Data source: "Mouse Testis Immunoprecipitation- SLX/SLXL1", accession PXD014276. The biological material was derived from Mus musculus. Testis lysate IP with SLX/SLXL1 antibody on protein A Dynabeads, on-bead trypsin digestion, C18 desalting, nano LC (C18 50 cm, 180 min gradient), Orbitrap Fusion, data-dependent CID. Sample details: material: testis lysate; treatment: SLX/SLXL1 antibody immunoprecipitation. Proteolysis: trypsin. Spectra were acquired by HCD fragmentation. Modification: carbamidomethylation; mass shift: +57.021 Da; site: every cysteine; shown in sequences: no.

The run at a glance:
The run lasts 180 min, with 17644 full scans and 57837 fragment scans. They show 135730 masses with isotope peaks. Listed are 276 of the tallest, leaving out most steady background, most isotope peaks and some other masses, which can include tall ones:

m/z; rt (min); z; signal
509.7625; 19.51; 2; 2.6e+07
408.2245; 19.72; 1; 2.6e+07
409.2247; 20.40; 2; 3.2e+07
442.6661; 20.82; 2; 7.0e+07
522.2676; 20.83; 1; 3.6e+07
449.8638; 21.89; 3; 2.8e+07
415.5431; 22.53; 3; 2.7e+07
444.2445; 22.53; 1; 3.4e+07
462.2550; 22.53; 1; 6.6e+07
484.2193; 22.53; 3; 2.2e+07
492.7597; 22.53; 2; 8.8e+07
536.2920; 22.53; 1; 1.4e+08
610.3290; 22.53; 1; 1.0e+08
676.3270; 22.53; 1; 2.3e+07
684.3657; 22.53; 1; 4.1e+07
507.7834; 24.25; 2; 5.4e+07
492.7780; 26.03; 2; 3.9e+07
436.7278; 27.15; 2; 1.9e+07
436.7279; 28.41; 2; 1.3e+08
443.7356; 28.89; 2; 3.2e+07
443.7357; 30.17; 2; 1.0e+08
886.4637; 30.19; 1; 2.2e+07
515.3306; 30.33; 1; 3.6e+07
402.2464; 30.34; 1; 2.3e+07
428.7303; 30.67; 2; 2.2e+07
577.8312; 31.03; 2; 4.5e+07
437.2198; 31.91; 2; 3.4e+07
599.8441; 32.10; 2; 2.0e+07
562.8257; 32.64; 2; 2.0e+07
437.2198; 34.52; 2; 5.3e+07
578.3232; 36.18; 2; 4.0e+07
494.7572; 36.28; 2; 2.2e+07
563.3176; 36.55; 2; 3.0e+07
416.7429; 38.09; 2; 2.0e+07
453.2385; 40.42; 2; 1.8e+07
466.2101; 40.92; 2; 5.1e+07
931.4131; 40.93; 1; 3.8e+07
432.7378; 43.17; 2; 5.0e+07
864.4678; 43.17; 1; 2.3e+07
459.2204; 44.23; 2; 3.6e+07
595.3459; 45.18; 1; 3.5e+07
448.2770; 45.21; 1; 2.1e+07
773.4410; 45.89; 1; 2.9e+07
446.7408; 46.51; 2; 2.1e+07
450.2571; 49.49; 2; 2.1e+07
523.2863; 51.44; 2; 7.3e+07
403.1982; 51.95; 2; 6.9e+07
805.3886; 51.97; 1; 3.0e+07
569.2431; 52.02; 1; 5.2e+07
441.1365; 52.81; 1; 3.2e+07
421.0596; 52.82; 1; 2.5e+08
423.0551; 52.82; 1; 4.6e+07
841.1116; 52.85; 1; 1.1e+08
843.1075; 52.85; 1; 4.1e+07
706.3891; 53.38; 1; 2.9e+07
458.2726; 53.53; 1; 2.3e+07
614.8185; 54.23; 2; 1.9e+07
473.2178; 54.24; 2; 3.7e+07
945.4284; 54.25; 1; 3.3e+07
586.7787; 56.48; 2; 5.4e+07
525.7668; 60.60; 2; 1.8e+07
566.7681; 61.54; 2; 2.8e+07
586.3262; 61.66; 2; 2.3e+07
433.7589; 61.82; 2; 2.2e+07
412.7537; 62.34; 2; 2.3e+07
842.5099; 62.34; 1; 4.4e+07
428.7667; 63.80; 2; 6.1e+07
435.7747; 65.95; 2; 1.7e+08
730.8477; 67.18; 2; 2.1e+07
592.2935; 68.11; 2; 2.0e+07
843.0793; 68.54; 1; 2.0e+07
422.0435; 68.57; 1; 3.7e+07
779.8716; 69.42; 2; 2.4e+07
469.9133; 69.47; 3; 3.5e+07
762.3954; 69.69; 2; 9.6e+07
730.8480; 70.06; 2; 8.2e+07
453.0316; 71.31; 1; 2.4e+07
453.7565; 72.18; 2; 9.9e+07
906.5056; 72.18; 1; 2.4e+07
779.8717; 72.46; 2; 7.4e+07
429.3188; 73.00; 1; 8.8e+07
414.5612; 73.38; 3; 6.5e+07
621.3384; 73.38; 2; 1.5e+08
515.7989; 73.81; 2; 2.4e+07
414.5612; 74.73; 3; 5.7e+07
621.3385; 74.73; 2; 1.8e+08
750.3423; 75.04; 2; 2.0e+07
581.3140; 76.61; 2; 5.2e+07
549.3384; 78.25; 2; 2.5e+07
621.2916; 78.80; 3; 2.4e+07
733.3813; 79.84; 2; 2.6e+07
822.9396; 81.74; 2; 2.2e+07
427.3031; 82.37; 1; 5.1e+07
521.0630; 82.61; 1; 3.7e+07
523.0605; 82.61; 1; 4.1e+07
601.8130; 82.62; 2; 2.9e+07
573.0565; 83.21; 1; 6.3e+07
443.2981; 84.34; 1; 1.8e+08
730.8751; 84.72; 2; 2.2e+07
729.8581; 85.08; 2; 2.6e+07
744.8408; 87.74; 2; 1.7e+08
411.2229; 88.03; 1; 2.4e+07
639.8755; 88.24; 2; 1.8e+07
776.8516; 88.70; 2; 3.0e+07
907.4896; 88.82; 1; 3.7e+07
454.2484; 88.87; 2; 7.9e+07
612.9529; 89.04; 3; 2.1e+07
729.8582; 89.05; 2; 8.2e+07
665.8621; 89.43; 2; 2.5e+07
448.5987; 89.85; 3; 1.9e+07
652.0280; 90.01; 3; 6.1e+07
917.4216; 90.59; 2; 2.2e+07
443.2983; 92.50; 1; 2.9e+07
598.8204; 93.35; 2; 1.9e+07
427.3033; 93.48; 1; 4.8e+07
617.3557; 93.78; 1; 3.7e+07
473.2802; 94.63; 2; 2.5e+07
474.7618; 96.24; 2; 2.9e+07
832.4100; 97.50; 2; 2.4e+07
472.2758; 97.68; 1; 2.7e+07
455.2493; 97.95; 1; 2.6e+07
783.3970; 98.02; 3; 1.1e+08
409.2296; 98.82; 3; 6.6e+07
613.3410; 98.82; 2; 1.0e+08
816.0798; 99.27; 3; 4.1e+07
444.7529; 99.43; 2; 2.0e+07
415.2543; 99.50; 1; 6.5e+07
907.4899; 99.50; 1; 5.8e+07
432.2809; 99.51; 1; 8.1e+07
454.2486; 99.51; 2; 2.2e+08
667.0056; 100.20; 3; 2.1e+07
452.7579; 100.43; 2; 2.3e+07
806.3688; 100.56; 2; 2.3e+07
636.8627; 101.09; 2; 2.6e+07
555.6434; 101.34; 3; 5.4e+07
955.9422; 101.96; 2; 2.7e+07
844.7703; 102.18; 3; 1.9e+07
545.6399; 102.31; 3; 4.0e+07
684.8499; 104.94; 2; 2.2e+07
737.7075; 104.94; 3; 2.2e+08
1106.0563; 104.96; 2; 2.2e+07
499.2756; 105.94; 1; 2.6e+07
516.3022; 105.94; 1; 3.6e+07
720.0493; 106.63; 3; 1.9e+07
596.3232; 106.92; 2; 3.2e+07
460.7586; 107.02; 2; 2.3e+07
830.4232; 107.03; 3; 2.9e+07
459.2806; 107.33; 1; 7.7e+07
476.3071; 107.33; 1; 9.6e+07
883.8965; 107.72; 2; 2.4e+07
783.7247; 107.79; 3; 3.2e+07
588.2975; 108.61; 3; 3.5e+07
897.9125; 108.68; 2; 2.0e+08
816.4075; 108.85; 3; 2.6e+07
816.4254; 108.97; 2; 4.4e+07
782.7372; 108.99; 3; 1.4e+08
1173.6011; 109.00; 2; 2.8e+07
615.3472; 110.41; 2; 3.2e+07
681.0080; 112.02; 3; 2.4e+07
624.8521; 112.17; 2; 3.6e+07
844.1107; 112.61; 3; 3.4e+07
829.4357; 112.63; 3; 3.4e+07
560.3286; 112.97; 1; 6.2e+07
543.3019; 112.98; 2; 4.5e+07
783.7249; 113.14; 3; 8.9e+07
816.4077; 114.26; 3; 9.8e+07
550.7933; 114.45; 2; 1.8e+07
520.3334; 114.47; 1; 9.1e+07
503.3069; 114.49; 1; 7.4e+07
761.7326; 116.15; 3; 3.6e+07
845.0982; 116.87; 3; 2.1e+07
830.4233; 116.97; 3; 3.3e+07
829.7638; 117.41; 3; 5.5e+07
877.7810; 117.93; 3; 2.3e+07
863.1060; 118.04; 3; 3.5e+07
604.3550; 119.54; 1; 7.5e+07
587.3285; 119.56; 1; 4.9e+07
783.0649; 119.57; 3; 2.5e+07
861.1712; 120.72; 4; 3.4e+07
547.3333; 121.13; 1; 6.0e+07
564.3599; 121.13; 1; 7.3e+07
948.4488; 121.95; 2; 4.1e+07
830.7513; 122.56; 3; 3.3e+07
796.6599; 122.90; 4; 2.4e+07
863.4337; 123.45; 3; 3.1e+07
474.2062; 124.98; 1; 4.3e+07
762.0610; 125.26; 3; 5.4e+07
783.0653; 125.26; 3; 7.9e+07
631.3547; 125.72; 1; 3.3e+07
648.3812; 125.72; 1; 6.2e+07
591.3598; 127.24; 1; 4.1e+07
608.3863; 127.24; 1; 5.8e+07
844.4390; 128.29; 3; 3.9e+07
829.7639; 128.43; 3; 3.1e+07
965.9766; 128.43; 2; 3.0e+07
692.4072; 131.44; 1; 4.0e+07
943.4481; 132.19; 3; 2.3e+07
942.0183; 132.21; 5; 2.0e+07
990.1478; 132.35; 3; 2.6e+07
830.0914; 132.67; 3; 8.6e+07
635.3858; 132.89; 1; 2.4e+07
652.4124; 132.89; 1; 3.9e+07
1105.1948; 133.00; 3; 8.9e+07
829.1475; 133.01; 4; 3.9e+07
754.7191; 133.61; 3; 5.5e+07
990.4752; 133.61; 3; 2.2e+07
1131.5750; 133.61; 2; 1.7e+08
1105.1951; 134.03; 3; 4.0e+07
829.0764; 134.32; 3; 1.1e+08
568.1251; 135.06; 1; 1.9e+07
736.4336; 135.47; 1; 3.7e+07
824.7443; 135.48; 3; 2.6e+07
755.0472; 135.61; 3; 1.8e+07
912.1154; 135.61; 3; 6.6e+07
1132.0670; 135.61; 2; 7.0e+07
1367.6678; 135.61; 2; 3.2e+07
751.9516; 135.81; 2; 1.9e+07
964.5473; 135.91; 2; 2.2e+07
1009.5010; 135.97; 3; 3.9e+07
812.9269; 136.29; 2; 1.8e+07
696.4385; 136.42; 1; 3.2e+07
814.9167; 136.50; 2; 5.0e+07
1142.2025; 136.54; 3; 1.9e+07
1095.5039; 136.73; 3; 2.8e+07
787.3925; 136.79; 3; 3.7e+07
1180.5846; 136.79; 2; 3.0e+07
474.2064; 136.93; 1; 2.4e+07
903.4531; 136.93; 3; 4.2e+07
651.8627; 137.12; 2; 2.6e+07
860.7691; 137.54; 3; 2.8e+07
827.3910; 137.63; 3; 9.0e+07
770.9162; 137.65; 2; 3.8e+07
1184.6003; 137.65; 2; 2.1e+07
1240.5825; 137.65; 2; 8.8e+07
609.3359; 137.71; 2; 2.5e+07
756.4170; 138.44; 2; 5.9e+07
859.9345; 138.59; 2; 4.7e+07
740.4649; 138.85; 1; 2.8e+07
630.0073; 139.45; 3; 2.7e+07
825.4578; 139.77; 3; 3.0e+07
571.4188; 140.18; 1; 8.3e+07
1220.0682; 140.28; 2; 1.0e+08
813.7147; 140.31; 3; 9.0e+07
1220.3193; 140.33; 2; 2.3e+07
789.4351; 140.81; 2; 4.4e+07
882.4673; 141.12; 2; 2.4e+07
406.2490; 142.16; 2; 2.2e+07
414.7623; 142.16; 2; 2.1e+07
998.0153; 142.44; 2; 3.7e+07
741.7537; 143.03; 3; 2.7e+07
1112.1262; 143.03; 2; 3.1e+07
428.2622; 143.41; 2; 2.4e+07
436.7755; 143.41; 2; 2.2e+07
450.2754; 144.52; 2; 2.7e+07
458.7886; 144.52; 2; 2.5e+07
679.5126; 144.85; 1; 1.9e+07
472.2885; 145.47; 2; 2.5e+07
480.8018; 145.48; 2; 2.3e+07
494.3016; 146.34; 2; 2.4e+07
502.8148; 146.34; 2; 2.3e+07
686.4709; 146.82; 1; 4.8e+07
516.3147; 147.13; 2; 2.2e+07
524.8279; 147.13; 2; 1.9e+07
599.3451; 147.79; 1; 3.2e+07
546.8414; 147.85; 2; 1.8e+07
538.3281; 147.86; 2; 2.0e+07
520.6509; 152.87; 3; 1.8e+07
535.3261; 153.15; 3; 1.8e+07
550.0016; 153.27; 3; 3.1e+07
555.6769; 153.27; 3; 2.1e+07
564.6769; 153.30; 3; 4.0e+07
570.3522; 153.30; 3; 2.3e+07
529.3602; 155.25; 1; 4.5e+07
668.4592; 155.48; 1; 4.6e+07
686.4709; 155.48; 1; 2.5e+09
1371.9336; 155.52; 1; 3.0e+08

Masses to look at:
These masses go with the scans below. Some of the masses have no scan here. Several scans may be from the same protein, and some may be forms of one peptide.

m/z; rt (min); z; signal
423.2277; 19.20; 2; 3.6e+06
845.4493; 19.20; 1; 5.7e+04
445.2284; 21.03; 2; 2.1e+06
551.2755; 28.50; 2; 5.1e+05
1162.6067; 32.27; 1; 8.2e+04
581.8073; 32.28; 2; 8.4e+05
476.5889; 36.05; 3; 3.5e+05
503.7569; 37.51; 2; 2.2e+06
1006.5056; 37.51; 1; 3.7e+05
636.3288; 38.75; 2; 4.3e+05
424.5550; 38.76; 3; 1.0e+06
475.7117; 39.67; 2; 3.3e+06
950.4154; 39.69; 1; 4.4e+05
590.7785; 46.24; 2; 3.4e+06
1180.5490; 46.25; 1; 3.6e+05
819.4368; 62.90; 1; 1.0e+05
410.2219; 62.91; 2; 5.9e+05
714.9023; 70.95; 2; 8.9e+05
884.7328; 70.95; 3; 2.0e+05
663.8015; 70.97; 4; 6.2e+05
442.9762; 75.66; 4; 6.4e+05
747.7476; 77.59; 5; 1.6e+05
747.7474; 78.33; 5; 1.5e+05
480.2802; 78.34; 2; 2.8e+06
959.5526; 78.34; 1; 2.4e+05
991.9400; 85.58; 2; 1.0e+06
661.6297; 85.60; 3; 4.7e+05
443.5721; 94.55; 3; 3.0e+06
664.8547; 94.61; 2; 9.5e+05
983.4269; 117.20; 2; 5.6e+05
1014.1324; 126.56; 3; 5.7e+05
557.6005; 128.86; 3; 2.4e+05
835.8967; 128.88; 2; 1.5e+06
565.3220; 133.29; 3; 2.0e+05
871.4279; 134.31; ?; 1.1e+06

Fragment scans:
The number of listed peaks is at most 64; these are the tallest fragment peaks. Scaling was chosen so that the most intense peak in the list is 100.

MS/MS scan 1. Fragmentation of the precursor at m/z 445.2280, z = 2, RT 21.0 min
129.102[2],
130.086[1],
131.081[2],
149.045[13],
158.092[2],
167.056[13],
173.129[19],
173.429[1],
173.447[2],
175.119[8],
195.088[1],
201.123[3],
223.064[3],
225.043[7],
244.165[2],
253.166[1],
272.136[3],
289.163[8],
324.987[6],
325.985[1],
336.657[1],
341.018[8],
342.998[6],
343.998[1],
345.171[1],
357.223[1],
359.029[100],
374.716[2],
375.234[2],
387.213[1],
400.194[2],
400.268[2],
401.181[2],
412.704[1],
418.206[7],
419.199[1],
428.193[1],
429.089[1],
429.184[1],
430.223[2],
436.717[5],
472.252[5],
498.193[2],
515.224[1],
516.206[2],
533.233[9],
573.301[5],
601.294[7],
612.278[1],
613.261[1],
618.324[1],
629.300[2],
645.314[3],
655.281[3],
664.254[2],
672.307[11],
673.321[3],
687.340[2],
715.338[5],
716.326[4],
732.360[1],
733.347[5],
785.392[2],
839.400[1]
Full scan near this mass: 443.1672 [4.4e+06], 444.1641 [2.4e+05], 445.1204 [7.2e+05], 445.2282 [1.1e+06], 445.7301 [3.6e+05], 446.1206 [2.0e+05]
Fragment assignments: [(175.119, "y_1 +R"), (289.163, "y_2 +N"), (418.206, "y_3 +E"), (533.233, "y_4 +D"), (345.171, "y_5++ +R"), (201.123, "b_2 +SL"), (357.223, "b_3 +R"), (472.252, "b_4 +D"), (601.294, "b_5 +E"), (715.338, "b_6 +N"), (158.092, "y_1-NH3"), (272.136, "y_2-NH3"), (400.194, "y_3-H2O"), (401.181, "y_3-NH3"), (515.224, "y_4-H2O"), (516.206, "y_4-NH3"), (672.307, "y_5-NH3"), (336.657, "y_5-NH3++"), (785.392, "y_6-NH3"), (173.129, "a_2"), (573.301, "a_5"), (687.340, "a_6"), (436.717, "precursor-NH3++")]
Possible sequences:
#1 SLRDENR: 98%
From: Protein chibby homolog 2 (Cby2, Q32MG2)

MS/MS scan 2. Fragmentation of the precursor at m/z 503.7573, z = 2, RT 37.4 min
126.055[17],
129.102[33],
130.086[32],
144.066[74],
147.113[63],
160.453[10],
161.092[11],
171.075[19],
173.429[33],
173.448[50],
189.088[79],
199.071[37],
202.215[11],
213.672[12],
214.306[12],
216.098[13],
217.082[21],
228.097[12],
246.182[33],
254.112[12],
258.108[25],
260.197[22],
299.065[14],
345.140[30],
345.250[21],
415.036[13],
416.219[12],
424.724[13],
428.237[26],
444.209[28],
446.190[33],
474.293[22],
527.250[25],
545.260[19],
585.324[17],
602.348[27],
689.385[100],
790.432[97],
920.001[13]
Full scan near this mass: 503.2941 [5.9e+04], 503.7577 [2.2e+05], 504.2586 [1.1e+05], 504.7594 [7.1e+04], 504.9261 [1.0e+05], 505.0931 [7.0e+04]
Fragment assignments: [(147.113, "y_1 +K"), (246.182, "y_2 +V"), (345.250, "y_3 +V"), (474.293, "y_4 +E"), (602.348, "y_5 +Q"), (689.385, "y_6 +S"), (790.432, "y_7 +T"), (217.082, "b_2 +DT"), (129.102, "y_1-H2O"), (130.086, "y_1-NH3"), (585.324, "y_5-NH3"), (199.071, "b_2-H2O"), (189.088, "a_2"), (216.098, "int SQ"), (258.108, "int QE"), (345.140, "int SQE"), (444.209, "int SQEV"), (446.190, "int TSQE")]
Possible sequences:
#1 DTTSQEVVK: 99%
From: Protein chibby homolog 2 (Cby2, Q32MG2)

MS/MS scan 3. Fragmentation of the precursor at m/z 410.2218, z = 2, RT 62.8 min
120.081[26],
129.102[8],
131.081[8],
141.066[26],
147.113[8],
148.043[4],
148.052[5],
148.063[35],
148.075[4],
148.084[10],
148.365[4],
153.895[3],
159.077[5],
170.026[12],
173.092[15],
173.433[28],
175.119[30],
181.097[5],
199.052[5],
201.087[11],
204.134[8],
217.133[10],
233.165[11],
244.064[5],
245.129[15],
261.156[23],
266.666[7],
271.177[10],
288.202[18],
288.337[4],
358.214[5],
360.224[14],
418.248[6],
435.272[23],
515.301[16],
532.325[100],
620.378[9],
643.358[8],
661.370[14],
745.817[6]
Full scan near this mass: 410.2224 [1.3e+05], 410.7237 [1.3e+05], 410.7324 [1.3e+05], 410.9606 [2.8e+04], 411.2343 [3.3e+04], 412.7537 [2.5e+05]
Fragment assignments: [(175.119, "y_1 +R"), (288.202, "y_2 +L"), (435.272, "y_3 +F"), (532.325, "y_4 +P"), (266.666, "y_4++"), (661.370, "y_5 +E"), (159.077, "b_2 +GT"), (271.177, "y_2-NH3"), (418.248, "y_3-NH3"), (515.301, "y_4-NH3"), (643.358, "y_5-H2O"), (141.066, "b_2-H2O"), (131.081, "a_2"), (217.133, "int PF-CO"), (245.129, "int PF"), (358.214, "int PFL"), (120.081, "immonium F")]
Possible sequences:
#1 GTEPFLR: 98%
From: Protein chibby homolog 2 (Cby2, Q32MG2)

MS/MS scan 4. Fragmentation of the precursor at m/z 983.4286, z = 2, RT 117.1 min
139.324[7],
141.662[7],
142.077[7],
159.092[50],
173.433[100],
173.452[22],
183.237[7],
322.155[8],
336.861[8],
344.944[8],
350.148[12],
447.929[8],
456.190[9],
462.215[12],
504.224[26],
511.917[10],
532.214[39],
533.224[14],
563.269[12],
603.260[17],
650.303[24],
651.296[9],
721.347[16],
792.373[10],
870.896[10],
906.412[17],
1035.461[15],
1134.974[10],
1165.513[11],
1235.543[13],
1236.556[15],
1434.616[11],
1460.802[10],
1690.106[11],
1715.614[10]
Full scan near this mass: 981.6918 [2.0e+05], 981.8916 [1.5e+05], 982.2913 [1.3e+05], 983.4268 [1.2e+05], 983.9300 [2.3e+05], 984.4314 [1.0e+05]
Fragment assignments: [(462.215, "y_4"), (563.269, "y_5 +T"), (650.303, "y_6 +S"), (721.347, "y_7 +A"), (792.373, "y_8 +A"), (906.412, "y_9 +N"), (1035.461, "y_10 +E"), (1235.543, "y_12 +AE"), (1434.616, "y_14 +AQ"), (532.214, "b_4"), (603.260, "b_5 +A"), (504.224, "a_4"), (322.155, "int YW-CO"), (350.148, "int YW"), (159.092, "immonium W"), (1236.556, "y_12 isotope")]
Possible sequences:
#1 (pyro)-QAYWAQAEENAASTEEGK: 99%
From: Protein chibby homolog 2 (Cby2, Q32MG2)

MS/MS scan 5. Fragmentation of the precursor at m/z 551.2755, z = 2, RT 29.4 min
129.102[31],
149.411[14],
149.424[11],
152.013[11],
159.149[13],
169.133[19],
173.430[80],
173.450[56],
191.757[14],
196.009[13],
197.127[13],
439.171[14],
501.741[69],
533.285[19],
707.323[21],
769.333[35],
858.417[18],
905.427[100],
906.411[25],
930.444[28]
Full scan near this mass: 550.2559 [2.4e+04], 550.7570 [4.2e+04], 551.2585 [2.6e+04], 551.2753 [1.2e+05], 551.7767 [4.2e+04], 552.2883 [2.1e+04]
Fragment assignments: [(707.323, "y_6"), (905.427, "y_8 +PT"), (501.741, "y_9++ +P"), (197.127, "b_2 +VP"), (129.102, "y_1-H2O"), (169.133, "a_2")]
Possible sequences:
#1 VPPTTQEDSK: 90%
From: Protein chibby homolog 2 (Cby2, Q32MG2)

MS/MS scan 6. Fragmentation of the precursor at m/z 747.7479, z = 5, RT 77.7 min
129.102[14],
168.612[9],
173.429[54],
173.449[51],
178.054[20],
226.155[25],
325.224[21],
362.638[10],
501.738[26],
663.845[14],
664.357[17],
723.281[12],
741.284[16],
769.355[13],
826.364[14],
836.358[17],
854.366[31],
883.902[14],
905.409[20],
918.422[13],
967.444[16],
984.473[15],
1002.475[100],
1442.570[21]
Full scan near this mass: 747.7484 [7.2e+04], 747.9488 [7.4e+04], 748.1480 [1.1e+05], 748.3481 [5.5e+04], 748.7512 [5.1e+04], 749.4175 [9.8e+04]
Fragment assignments: [(905.409, "y_8"), (1002.475, "y_9 +P"), (501.738, "y_9++"), (663.845, "y_12++ +PKV"), (741.284, "b_7"), (854.366, "b_8 +L"), (967.444, "b_9 +L"), (129.102, "y_1-H2O"), (984.473, "y_9-H2O"), (723.281, "b_7-H2O"), (836.358, "b_8-H2O"), (826.364, "a_8"), (226.155, "int PK"), (325.224, "int PKV")]
Possible sequences:
#1 EESHNSGLLPDQSTNHSSPFEDPKVPPTTQEDSK: 60%
From: Protein chibby homolog 2 (Cby2, Q32MG2), if the peptide is right

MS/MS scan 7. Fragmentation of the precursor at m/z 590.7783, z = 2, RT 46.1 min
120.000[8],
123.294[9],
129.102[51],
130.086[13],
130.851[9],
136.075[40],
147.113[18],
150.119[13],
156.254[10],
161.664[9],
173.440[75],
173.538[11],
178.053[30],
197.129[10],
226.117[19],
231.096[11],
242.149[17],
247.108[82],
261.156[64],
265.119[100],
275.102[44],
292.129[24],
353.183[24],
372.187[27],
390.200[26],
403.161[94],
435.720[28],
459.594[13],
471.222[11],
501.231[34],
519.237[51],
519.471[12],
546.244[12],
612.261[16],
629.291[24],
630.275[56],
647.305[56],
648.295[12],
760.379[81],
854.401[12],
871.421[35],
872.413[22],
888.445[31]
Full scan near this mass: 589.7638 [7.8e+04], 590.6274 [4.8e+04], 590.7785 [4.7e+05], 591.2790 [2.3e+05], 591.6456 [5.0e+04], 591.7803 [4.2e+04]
Fragment assignments: [(147.113, "y_1 +K"), (261.156, "y_2 +N"), (390.200, "y_3 +E"), (519.237, "y_4 +E"), (647.305, "y_5 +Q"), (760.379, "y_6 +L"), (888.445, "y_7 +Q"), (129.102, "y_1-H2O"), (130.086, "y_1-NH3"), (372.187, "y_3-H2O"), (501.231, "y_4-H2O"), (629.291, "y_5-H2O"), (630.275, "y_5-NH3"), (871.421, "y_7-NH3"), (435.720, "y_7-H2O++"), (275.102, "b_2-H2O"), (403.161, "b_3-H2O"), (265.119, "a_2"), (242.149, "int QL"), (292.129, "int YQ"), (136.075, "immonium Y")]
Possible sequences:
#1 EYQLQEENK: 99%
From: Protein chibby homolog 2 (Cby2, Q32MG2)

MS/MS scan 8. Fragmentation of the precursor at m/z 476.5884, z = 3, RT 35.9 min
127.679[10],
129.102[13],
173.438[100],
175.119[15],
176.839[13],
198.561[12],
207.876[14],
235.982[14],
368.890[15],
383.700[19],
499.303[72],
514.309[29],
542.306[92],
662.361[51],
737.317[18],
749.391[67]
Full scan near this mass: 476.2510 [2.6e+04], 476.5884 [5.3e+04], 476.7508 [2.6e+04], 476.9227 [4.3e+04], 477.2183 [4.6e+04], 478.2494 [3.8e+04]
Fragment assignments: [(175.119, "y_1 +R"), (499.303, "y_4 +PLN"), (662.361, "y_5 +Y"), (749.391, "y_6 +S"), (542.306, "b_5"), (383.700, "b_7++ +HS"), (514.309, "a_5")]
Possible sequences:
#1 RVASQHSYPLNR: 90%
From: Protein chibby homolog 2 (Cby2, Q32MG2)

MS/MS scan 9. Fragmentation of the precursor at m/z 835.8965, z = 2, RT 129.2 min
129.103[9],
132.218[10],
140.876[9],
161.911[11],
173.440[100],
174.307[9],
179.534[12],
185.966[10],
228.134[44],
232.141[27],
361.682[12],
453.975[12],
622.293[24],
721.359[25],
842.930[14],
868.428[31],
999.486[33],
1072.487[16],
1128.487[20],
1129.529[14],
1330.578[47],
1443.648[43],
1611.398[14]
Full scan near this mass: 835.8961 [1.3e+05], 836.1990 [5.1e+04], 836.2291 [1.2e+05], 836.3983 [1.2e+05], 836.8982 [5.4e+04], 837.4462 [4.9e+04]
Fragment assignments: [(232.141, "y_2 +GR"), (622.293, "y_5 +FQD"), (721.359, "y_6 +V"), (868.428, "y_7 +F"), (999.486, "y_8 +M"), (1330.578, "y_11 +SDE"), (1443.648, "y_12 +L"), (228.134, "b_2 +VQ")]
Possible sequences:
#1 VQLSDEMFVFQDGR: 99%
From: Protein chibby homolog 2 (Cby2, Q32MG2)

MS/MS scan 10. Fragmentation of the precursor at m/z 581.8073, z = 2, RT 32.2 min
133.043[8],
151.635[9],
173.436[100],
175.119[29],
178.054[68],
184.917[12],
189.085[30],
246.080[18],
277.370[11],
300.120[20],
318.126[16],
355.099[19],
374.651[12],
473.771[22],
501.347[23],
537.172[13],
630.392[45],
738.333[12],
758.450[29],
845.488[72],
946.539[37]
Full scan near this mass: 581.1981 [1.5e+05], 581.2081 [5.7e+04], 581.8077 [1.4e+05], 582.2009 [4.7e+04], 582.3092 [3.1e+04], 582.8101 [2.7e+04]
Relative to scan 2, this peptide measures about 156.10 Da heavier. Shifted by that mass: scan 2's y_3 to 501.347 (y_4 here), y_4 to 630.392 (y_5 here), y_5 to 758.450 (y_6 here), y_6 to 845.488 (y_7 here), y_7 to 946.539 (y_8 here).
Fragment assignments: [(175.119, "y_1 +R"), (501.347, "y_4 +VVK"), (630.392, "y_5 +E"), (758.450, "y_6 +Q"), (845.488, "y_7 +S"), (946.539, "y_8 +T"), (473.771, "y_8++"), (318.126, "b_3 +DTT"), (300.120, "b_3-H2O"), (189.085, "a_2")]
Possible sequences:
#1 DTTSQEVVKR: 99%
From: Protein chibby homolog 2 (Cby2, Q32MG2)

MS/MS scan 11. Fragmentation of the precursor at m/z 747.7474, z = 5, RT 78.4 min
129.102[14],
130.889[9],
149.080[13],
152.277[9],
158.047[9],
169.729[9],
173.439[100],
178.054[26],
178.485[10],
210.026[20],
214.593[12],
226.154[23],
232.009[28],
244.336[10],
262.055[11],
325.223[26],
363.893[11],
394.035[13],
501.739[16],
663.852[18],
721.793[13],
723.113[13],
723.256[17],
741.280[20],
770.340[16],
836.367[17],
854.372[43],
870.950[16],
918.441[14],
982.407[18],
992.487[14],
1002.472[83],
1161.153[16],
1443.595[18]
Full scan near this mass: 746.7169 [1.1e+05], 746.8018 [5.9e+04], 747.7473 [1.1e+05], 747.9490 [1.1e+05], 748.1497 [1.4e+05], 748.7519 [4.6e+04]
Fragment assignments: [(1002.472, "y_9"), (501.739, "y_9++"), (663.852, "y_12++ +PKV"), (741.280, "b_7"), (854.372, "b_8 +L"), (129.102, "y_1-H2O"), (723.256, "b_7-H2O"), (836.367, "b_8-H2O"), (325.223, "int PKV")]
Possible sequences:
#1 EESHNSGLLPDQSTNHSSPFEDPKVPPTTQEDSK: 60%
From: Protein chibby homolog 2 (Cby2, Q32MG2), if the peptide is right

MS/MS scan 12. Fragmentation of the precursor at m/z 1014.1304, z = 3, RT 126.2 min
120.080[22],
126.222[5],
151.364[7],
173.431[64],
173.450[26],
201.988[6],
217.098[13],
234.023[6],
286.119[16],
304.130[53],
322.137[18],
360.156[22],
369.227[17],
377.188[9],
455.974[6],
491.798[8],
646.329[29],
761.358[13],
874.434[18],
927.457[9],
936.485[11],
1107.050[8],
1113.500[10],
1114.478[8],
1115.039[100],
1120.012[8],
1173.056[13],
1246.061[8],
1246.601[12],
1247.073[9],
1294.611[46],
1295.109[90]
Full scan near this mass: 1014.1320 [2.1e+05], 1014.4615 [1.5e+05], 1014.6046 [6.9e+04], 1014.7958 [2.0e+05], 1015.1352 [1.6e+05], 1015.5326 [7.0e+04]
Fragment assignments: [(369.227, "y_3 +PPR"), (646.329, "y_5 +YN"), (761.358, "y_6 +D"), (874.434, "y_7 +L"), (1115.039, "y_19++"), (1246.061, "y_21++ +FD"), (1294.611, "y_22++ +P"), (322.137, "b_3 +FSS"), (927.457, "y_16-H2O++"), (217.098, "b_2-H2O"), (304.130, "b_3-H2O"), (360.156, "int PFD"), (120.080, "immonium F"), (1295.109, "y_22++ isotope")]
Possible sequences:
#1 FSSMPFDPMERPTSQADLELDYNPPR: 90%
From: Protein chibby homolog 2 (Cby2, Q32MG2)

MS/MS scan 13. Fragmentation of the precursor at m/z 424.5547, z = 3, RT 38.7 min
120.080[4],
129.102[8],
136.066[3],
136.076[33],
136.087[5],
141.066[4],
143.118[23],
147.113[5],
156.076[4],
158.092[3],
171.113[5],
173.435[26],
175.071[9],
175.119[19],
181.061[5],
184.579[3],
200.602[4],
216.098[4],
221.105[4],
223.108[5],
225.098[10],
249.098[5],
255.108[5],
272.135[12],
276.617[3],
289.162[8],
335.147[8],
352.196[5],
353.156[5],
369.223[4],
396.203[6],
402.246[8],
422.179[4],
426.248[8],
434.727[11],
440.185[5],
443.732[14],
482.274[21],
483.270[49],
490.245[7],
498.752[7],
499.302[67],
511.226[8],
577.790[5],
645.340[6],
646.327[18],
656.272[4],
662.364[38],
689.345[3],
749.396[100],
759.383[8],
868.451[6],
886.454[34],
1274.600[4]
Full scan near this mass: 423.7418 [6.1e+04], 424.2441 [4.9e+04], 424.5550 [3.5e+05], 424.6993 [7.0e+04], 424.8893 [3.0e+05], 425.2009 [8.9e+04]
Compared with scan 8, the neutral mass is about 156.10 Da lighter. The peaks in common include that scan's y_1, y_4, y_5 and y_6.
Fragment assignments: [(175.119, "y_1 +R"), (289.162, "y_2 +N"), (402.246, "y_3 +L"), (499.302, "y_4 +P"), (662.364, "y_5 +Y"), (749.396, "y_6 +S"), (886.454, "y_7 +H"), (443.732, "y_7++"), (171.113, "b_2 +VA"), (158.092, "y_1-NH3"), (272.135, "y_2-NH3"), (482.274, "y_4-NH3"), (645.340, "y_5-NH3"), (868.451, "y_7-H2O"), (434.727, "y_7-H2O++"), (498.752, "y_8-H2O++"), (577.790, "y_10-H2O++"), (143.118, "a_2"), (216.098, "int SQ"), (225.098, "int HS"), (335.147, "int SQH-H2O"), (353.156, "int SQH"), (136.076, "immonium Y")]
Possible sequences:
#1 VASQHSYPLNR: 99%
From: Protein chibby homolog 2 (Cby2, Q32MG2)

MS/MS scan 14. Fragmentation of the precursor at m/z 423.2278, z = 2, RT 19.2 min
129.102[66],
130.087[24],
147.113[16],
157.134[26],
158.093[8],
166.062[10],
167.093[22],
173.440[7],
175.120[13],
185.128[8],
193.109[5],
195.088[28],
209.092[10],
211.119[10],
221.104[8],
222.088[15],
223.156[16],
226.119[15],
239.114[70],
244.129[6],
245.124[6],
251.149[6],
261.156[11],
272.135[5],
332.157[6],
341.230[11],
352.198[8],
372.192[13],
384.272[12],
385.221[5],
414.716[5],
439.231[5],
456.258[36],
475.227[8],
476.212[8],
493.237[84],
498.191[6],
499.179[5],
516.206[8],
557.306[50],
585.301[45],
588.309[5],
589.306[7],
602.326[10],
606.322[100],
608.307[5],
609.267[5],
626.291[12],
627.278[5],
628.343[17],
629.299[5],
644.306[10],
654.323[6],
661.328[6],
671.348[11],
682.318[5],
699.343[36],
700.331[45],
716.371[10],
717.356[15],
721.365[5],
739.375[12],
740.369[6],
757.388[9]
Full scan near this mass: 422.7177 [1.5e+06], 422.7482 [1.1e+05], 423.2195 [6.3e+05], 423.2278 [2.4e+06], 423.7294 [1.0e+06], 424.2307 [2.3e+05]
Fragment assignments: [(147.113, "y_1 +K"), (261.156, "y_2 +N"), (661.328, "y_5 +RDE"), (185.128, "b_2 +AL"), (341.230, "b_3 +R"), (456.258, "b_4 +D"), (585.301, "b_5 +E"), (699.343, "b_6 +N"), (129.102, "y_1-H2O"), (130.087, "y_1-NH3"), (244.129, "y_2-NH3"), (372.192, "y_3-H2O"), (644.306, "y_5-NH3"), (757.388, "y_6-NH3"), (439.231, "b_4-NH3"), (682.318, "b_6-NH3"), (157.134, "a_2"), (557.306, "a_5"), (671.348, "a_6"), (414.716, "precursor-NH3++"), (385.221, "int LRD")]
Possible sequences:
#1 ALRDENK: 98%
From: Protein chibby homolog 2 (Cby2, Q32MG2)

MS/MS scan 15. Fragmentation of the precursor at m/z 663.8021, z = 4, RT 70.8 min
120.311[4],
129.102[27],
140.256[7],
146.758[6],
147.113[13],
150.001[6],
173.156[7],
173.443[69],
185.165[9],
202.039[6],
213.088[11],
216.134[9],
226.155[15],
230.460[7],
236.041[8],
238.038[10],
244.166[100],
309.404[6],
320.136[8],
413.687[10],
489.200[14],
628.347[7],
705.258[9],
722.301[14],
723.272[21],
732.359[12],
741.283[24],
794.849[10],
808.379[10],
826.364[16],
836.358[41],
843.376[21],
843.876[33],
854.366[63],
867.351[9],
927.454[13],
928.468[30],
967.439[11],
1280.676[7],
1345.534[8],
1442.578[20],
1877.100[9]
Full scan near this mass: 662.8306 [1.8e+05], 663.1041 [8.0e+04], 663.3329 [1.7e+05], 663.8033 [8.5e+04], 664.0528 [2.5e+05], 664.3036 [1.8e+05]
Fragment assignments: [(147.113, "y_1 +K"), (244.166, "y_2 +P"), (732.359, "y_6"), (794.849, "y_14++"), (843.376, "y_15++ +P"), (741.283, "b_7"), (854.366, "b_8 +L"), (967.439, "b_9 +L"), (129.102, "y_1-H2O"), (226.155, "y_2-H2O"), (723.272, "b_7-H2O"), (836.358, "b_8-H2O"), (213.088, "int PD"), (489.200, "int PFED"), (843.876, "y_15++ isotope")]
Possible sequences:
#1 EESHNSGLLPDQSTNHSSPFEDPK: 90%
From: Protein chibby homolog 2 (Cby2, Q32MG2)

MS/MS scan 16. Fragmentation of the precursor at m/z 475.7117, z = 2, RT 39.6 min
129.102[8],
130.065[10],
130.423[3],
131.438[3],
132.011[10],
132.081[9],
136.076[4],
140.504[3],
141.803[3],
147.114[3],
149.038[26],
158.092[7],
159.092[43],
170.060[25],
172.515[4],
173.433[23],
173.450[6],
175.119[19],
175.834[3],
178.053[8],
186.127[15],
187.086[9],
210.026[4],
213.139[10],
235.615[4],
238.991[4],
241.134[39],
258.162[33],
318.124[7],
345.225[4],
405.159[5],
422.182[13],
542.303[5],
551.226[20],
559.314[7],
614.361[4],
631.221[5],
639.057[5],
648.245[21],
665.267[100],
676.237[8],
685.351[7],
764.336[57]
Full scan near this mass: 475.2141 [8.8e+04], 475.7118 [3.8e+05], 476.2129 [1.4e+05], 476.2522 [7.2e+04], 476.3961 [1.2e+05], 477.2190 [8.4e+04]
Fragment assignments: [(175.119, "y_1 +R"), (422.182, "y_3 +SC"), (551.226, "y_4 +E"), (665.267, "y_5 +N"), (764.336, "y_6 +V"), (158.092, "y_1-NH3"), (318.124, "y_2-NH3"), (405.159, "y_3-NH3"), (648.245, "y_5-NH3"), (258.162, "a_2"), (159.092, "immonium W")]
Possible sequences:
#1 WVNESCR: 99%
From: Protein chibby homolog 2 (Cby2, Q32MG2)

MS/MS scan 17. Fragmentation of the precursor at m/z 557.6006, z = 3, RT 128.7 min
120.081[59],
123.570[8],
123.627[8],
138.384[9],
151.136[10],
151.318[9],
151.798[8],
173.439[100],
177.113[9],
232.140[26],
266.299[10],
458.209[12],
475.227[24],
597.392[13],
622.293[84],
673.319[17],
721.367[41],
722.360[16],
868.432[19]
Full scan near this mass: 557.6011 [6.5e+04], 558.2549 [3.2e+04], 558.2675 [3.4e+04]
The same neutral mass as scan 9, in a different charge state. The peaks in common include scan 9's y_2, y_5, y_6 and y_7.
Fragment assignments: [(232.140, "y_2 +GR"), (475.227, "y_4 +QD"), (622.293, "y_5 +F"), (721.367, "y_6 +V"), (868.432, "y_7 +F"), (120.081, "immonium F")]
Possible sequences:
#1 VQLSDEMFVFQDGR: 90%
From: Protein chibby homolog 2 (Cby2, Q32MG2)

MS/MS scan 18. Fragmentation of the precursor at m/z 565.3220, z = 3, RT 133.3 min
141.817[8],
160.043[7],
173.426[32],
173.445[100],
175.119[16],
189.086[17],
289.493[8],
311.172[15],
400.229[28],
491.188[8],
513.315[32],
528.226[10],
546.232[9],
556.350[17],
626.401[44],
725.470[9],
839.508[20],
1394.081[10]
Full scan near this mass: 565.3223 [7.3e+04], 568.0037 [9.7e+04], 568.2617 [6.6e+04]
Fragment assignments: [(175.119, "y_1 +R"), (400.229, "y_3 +PQ"), (513.315, "y_4 +L"), (626.401, "y_5 +I"), (725.470, "y_6 +V"), (839.508, "y_7 +N"), (546.232, "b_5"), (528.226, "b_5-H2O"), (189.086, "a_2"), (311.172, "int PVN")]
Possible sequences:
#1 SESLEIPVNVILPQR: 99%
From: Protein chibby homolog 2 (Cby2, Q32MG2)

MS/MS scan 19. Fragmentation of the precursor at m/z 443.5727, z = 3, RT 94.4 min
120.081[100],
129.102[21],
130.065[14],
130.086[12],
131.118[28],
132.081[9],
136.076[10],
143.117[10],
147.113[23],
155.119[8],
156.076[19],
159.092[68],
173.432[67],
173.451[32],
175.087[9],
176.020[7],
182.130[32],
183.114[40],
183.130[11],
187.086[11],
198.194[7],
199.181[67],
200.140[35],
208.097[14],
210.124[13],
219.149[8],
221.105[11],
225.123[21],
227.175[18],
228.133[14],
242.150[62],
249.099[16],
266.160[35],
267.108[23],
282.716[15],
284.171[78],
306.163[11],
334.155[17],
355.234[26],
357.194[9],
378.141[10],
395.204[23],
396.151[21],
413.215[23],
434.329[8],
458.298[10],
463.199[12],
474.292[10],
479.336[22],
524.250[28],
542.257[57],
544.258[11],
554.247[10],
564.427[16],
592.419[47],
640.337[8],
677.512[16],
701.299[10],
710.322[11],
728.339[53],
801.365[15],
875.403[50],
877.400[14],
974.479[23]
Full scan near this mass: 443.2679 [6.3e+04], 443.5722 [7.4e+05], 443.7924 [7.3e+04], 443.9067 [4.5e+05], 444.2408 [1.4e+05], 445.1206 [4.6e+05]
Fragment assignments: [(147.113, "y_1 +K"), (284.171, "y_2 +H"), (413.215, "y_3 +E"), (542.257, "y_4 +E"), (728.339, "y_5 +W"), (875.403, "y_6 +F"), (974.479, "y_7 +V"), (227.175, "b_2 +IL"), (355.234, "b_3 +Q"), (129.102, "y_1-H2O"), (130.086, "y_1-NH3"), (266.160, "y_2-H2O"), (395.204, "y_3-H2O"), (524.250, "y_4-H2O"), (710.322, "y_5-H2O"), (199.181, "a_2"), (200.140, "int QV-CO"), (228.133, "int QV"), (242.150, "int LQ"), (249.099, "int EH-H2O"), (267.108, "int EH"), (306.163, "int FW-CO"), (334.155, "int FW"), (378.141, "int EEH-H2O"), (396.151, "int EEH"), (463.199, "int FWE"), (120.081, "immonium F"), (159.092, "immonium W")]
Possible sequences:
#1 ILQVFWEEHK: 99%
From: Protein chibby homolog 2 (Cby2, Q32MG2)

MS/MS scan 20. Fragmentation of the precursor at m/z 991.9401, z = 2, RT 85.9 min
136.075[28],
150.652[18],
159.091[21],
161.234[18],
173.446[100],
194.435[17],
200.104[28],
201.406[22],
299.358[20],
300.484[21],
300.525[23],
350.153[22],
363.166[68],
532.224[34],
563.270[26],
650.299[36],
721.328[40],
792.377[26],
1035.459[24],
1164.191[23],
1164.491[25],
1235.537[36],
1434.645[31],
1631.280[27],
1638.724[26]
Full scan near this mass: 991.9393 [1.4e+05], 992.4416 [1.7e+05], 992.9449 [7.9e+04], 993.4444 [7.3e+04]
Relative to scan 4, the neutral mass is about 17.02 Da heavier. Recurring here: that scan's y_5, y_6, y_8, y_10, y_12 and y_14.
Fragment assignments: [(563.270, "y_5"), (650.299, "y_6 +S"), (721.328, "y_7 +A"), (792.377, "y_8 +A"), (1035.459, "y_10 +EN"), (1164.491, "y_11 +E"), (1235.537, "y_12 +A"), (1434.645, "y_14 +AQ"), (200.104, "b_2 +QA"), (363.166, "b_3 +Y"), (532.224, "b_4-NH3"), (350.153, "int YW"), (136.075, "immonium Y"), (159.091, "immonium W")]
Possible sequences:
#1 QAYWAQAEENAASTEEGK: 99%
From: Protein chibby homolog 2 (Cby2, Q32MG2)

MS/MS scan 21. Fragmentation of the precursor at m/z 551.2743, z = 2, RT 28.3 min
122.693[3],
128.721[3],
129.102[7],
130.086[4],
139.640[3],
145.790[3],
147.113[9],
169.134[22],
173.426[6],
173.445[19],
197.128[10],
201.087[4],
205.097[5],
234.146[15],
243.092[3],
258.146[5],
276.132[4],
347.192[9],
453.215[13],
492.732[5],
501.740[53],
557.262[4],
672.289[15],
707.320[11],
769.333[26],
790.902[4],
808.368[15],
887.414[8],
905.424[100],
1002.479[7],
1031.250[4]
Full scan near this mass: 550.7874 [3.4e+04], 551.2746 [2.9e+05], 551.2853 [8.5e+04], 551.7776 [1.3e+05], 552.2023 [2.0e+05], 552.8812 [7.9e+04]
Same precursor as scan 5. Shared peaks include scan 5's b_2, y_6, y_8 and y_9++.
Fragment assignments: [(147.113, "y_1 +K"), (234.146, "y_2 +S"), (707.320, "y_6"), (808.368, "y_7 +T"), (905.424, "y_8 +P"), (453.215, "y_8++"), (1002.479, "y_9 +P"), (501.740, "y_9++"), (197.128, "b_2 +VP"), (129.102, "y_1-H2O"), (130.086, "y_1-NH3"), (887.414, "y_8-H2O"), (492.732, "y_9-H2O++"), (169.134, "a_2")]
Possible sequences:
#1 VPPTTQEDSK: 99%
From: Protein chibby homolog 2 (Cby2, Q32MG2)

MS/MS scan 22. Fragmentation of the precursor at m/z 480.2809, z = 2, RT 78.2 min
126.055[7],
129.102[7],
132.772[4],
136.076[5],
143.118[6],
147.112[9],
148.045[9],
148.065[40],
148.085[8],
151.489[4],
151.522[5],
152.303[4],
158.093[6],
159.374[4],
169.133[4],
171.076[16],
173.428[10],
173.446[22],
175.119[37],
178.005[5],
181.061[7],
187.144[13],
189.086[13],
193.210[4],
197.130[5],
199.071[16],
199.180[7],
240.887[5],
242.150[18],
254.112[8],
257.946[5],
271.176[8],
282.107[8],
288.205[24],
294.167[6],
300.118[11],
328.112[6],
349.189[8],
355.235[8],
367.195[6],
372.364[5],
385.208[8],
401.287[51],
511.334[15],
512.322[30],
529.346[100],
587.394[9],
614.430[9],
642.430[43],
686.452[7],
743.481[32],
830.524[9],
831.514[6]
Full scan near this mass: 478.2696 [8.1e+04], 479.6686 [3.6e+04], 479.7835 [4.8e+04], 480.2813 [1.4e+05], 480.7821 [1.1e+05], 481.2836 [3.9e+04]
Fragment assignments: [(175.119, "y_1 +R"), (288.205, "y_2 +I"), (401.287, "y_3 +L"), (529.346, "y_4 +Q"), (642.430, "y_5 +L"), (743.481, "y_6 +T"), (830.524, "y_7 +S"), (158.093, "y_1-NH3"), (271.176, "y_2-NH3"), (511.334, "y_4-H2O"), (512.322, "y_4-NH3"), (199.071, "b_2-H2O"), (300.118, "b_3-H2O"), (189.086, "a_2"), (242.150, "int LQ"), (355.235, "int LQL")]
Possible sequences:
#1 ESTLQLIR: 99%
From: Protein chibby homolog 2 (Cby2, Q32MG2)

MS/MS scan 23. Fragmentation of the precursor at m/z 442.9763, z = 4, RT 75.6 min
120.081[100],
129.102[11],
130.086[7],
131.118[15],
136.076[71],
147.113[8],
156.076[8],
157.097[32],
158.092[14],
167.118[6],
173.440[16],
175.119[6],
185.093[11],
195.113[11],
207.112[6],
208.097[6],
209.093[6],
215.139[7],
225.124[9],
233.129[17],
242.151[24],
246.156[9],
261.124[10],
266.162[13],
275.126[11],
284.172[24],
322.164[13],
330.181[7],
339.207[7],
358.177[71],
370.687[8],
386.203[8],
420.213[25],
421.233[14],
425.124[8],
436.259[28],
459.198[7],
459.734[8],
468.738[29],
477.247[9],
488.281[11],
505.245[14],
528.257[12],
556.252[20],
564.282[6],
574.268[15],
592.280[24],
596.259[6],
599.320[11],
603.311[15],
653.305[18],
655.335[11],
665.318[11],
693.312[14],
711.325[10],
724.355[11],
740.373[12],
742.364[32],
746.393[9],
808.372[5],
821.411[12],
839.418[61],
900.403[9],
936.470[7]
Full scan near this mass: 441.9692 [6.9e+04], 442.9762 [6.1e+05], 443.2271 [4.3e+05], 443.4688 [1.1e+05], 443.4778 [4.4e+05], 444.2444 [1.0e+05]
Fragment assignments: [(147.113, "y_1 +K"), (284.172, "y_2 +H"), (421.233, "y_3 +H"), (655.335, "y_5 +SF"), (742.364, "y_6 +S"), (839.418, "y_7 +P"), (420.213, "y_7++"), (936.470, "y_8 +P"), (468.738, "y_8++"), (242.151, "b_2 +LQ"), (339.207, "b_3 +P"), (436.259, "b_4 +P"), (599.320, "b_5 +Y"), (746.393, "b_6 +F"), (129.102, "y_1-H2O"), (130.086, "y_1-NH3"), (266.162, "y_2-H2O"), (724.355, "y_6-H2O"), (821.411, "y_7-H2O"), (459.734, "y_8-H2O++"), (225.124, "b_2-NH3"), (157.097, "int SP-CO"), (167.118, "int PP-CO"), (185.093, "int SP"), (195.113, "int PP"), (233.129, "int PY-CO"), (261.124, "int PY"), (275.126, "int HH"), (358.177, "int PPY"), (459.198, "int SSFH"), (505.245, "int PPYF"), (556.252, "int PSSFH"), (592.280, "int PPYFS"), (653.305, "int PPSSFH"), (693.312, "int PSSFHH"), (120.081, "immonium F"), (136.076, "immonium Y")]
Possible sequences:
#1 LQPPYFSPPSSFHHK: 99%
From: Protein chibby homolog 2 (Cby2, Q32MG2)

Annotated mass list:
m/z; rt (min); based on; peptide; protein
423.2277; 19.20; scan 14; ALRDENK; Cby2
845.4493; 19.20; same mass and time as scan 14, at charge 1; ALRDENK; Cby2
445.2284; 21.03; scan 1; SLRDENR; Cby2
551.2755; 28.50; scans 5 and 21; VPPTTQEDSK; Cby2
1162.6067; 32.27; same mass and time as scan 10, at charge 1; DTTSQEVVKR; Cby2
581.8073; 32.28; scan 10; DTTSQEVVKR; Cby2
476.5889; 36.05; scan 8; RVASQHSYPLNR; Cby2
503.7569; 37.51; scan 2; DTTSQEVVK; Cby2
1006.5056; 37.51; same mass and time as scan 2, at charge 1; DTTSQEVVK; Cby2
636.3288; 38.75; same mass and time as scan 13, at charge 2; VASQHSYPLNR; Cby2
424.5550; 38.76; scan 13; VASQHSYPLNR; Cby2
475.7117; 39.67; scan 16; WVNESCR; Cby2
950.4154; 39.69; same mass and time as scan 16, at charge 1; WVNESCR; Cby2
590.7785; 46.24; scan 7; EYQLQEENK; Cby2
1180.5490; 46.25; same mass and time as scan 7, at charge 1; EYQLQEENK; Cby2
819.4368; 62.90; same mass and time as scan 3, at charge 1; GTEPFLR; Cby2
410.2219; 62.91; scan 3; GTEPFLR; Cby2
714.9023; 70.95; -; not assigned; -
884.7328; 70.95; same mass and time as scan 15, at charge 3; EESHNSGLLPDQSTNHSSPFEDPK; Cby2
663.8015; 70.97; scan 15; EESHNSGLLPDQSTNHSSPFEDPK; Cby2
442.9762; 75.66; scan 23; LQPPYFSPPSSFHHK; Cby2
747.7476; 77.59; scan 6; EESHNSGLLPDQSTNHSSPFEDPKVPPTTQEDSK (uncertain); Cby2, if the peptide is right
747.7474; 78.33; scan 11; EESHNSGLLPDQSTNHSSPFEDPKVPPTTQEDSK (uncertain); Cby2, if the peptide is right
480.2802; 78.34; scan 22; ESTLQLIR; Cby2
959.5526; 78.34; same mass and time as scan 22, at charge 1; ESTLQLIR; Cby2
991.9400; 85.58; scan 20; QAYWAQAEENAASTEEGK; Cby2
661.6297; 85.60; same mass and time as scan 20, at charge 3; QAYWAQAEENAASTEEGK; Cby2
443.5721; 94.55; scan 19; ILQVFWEEHK; Cby2
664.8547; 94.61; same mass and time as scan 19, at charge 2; ILQVFWEEHK; Cby2
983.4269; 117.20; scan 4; (pyro)-QAYWAQAEENAASTEEGK; Cby2
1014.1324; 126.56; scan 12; FSSMPFDPMERPTSQADLELDYNPPR; Cby2
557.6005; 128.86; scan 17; VQLSDEMFVFQDGR; Cby2
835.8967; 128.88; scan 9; VQLSDEMFVFQDGR; Cby2
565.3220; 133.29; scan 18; SESLEIPVNVILPQR; Cby2
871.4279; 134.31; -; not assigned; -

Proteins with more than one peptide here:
- Scans 1, 2, 3, 4, 5, 7, 8, 9, 10, 12, 13, 14, 15, 16, 17, 18, 19, 20, 21, 22 and 23: 18 peptides of Protein chibby homolog 2 (Cby2, Q32MG2). These scans cover residues 39-60, 82-155, 164-186, 194-203, 220-229, 241-248, 262-279 and 286-319 of its 446 residues. Scans 6 and 11 may belong here too.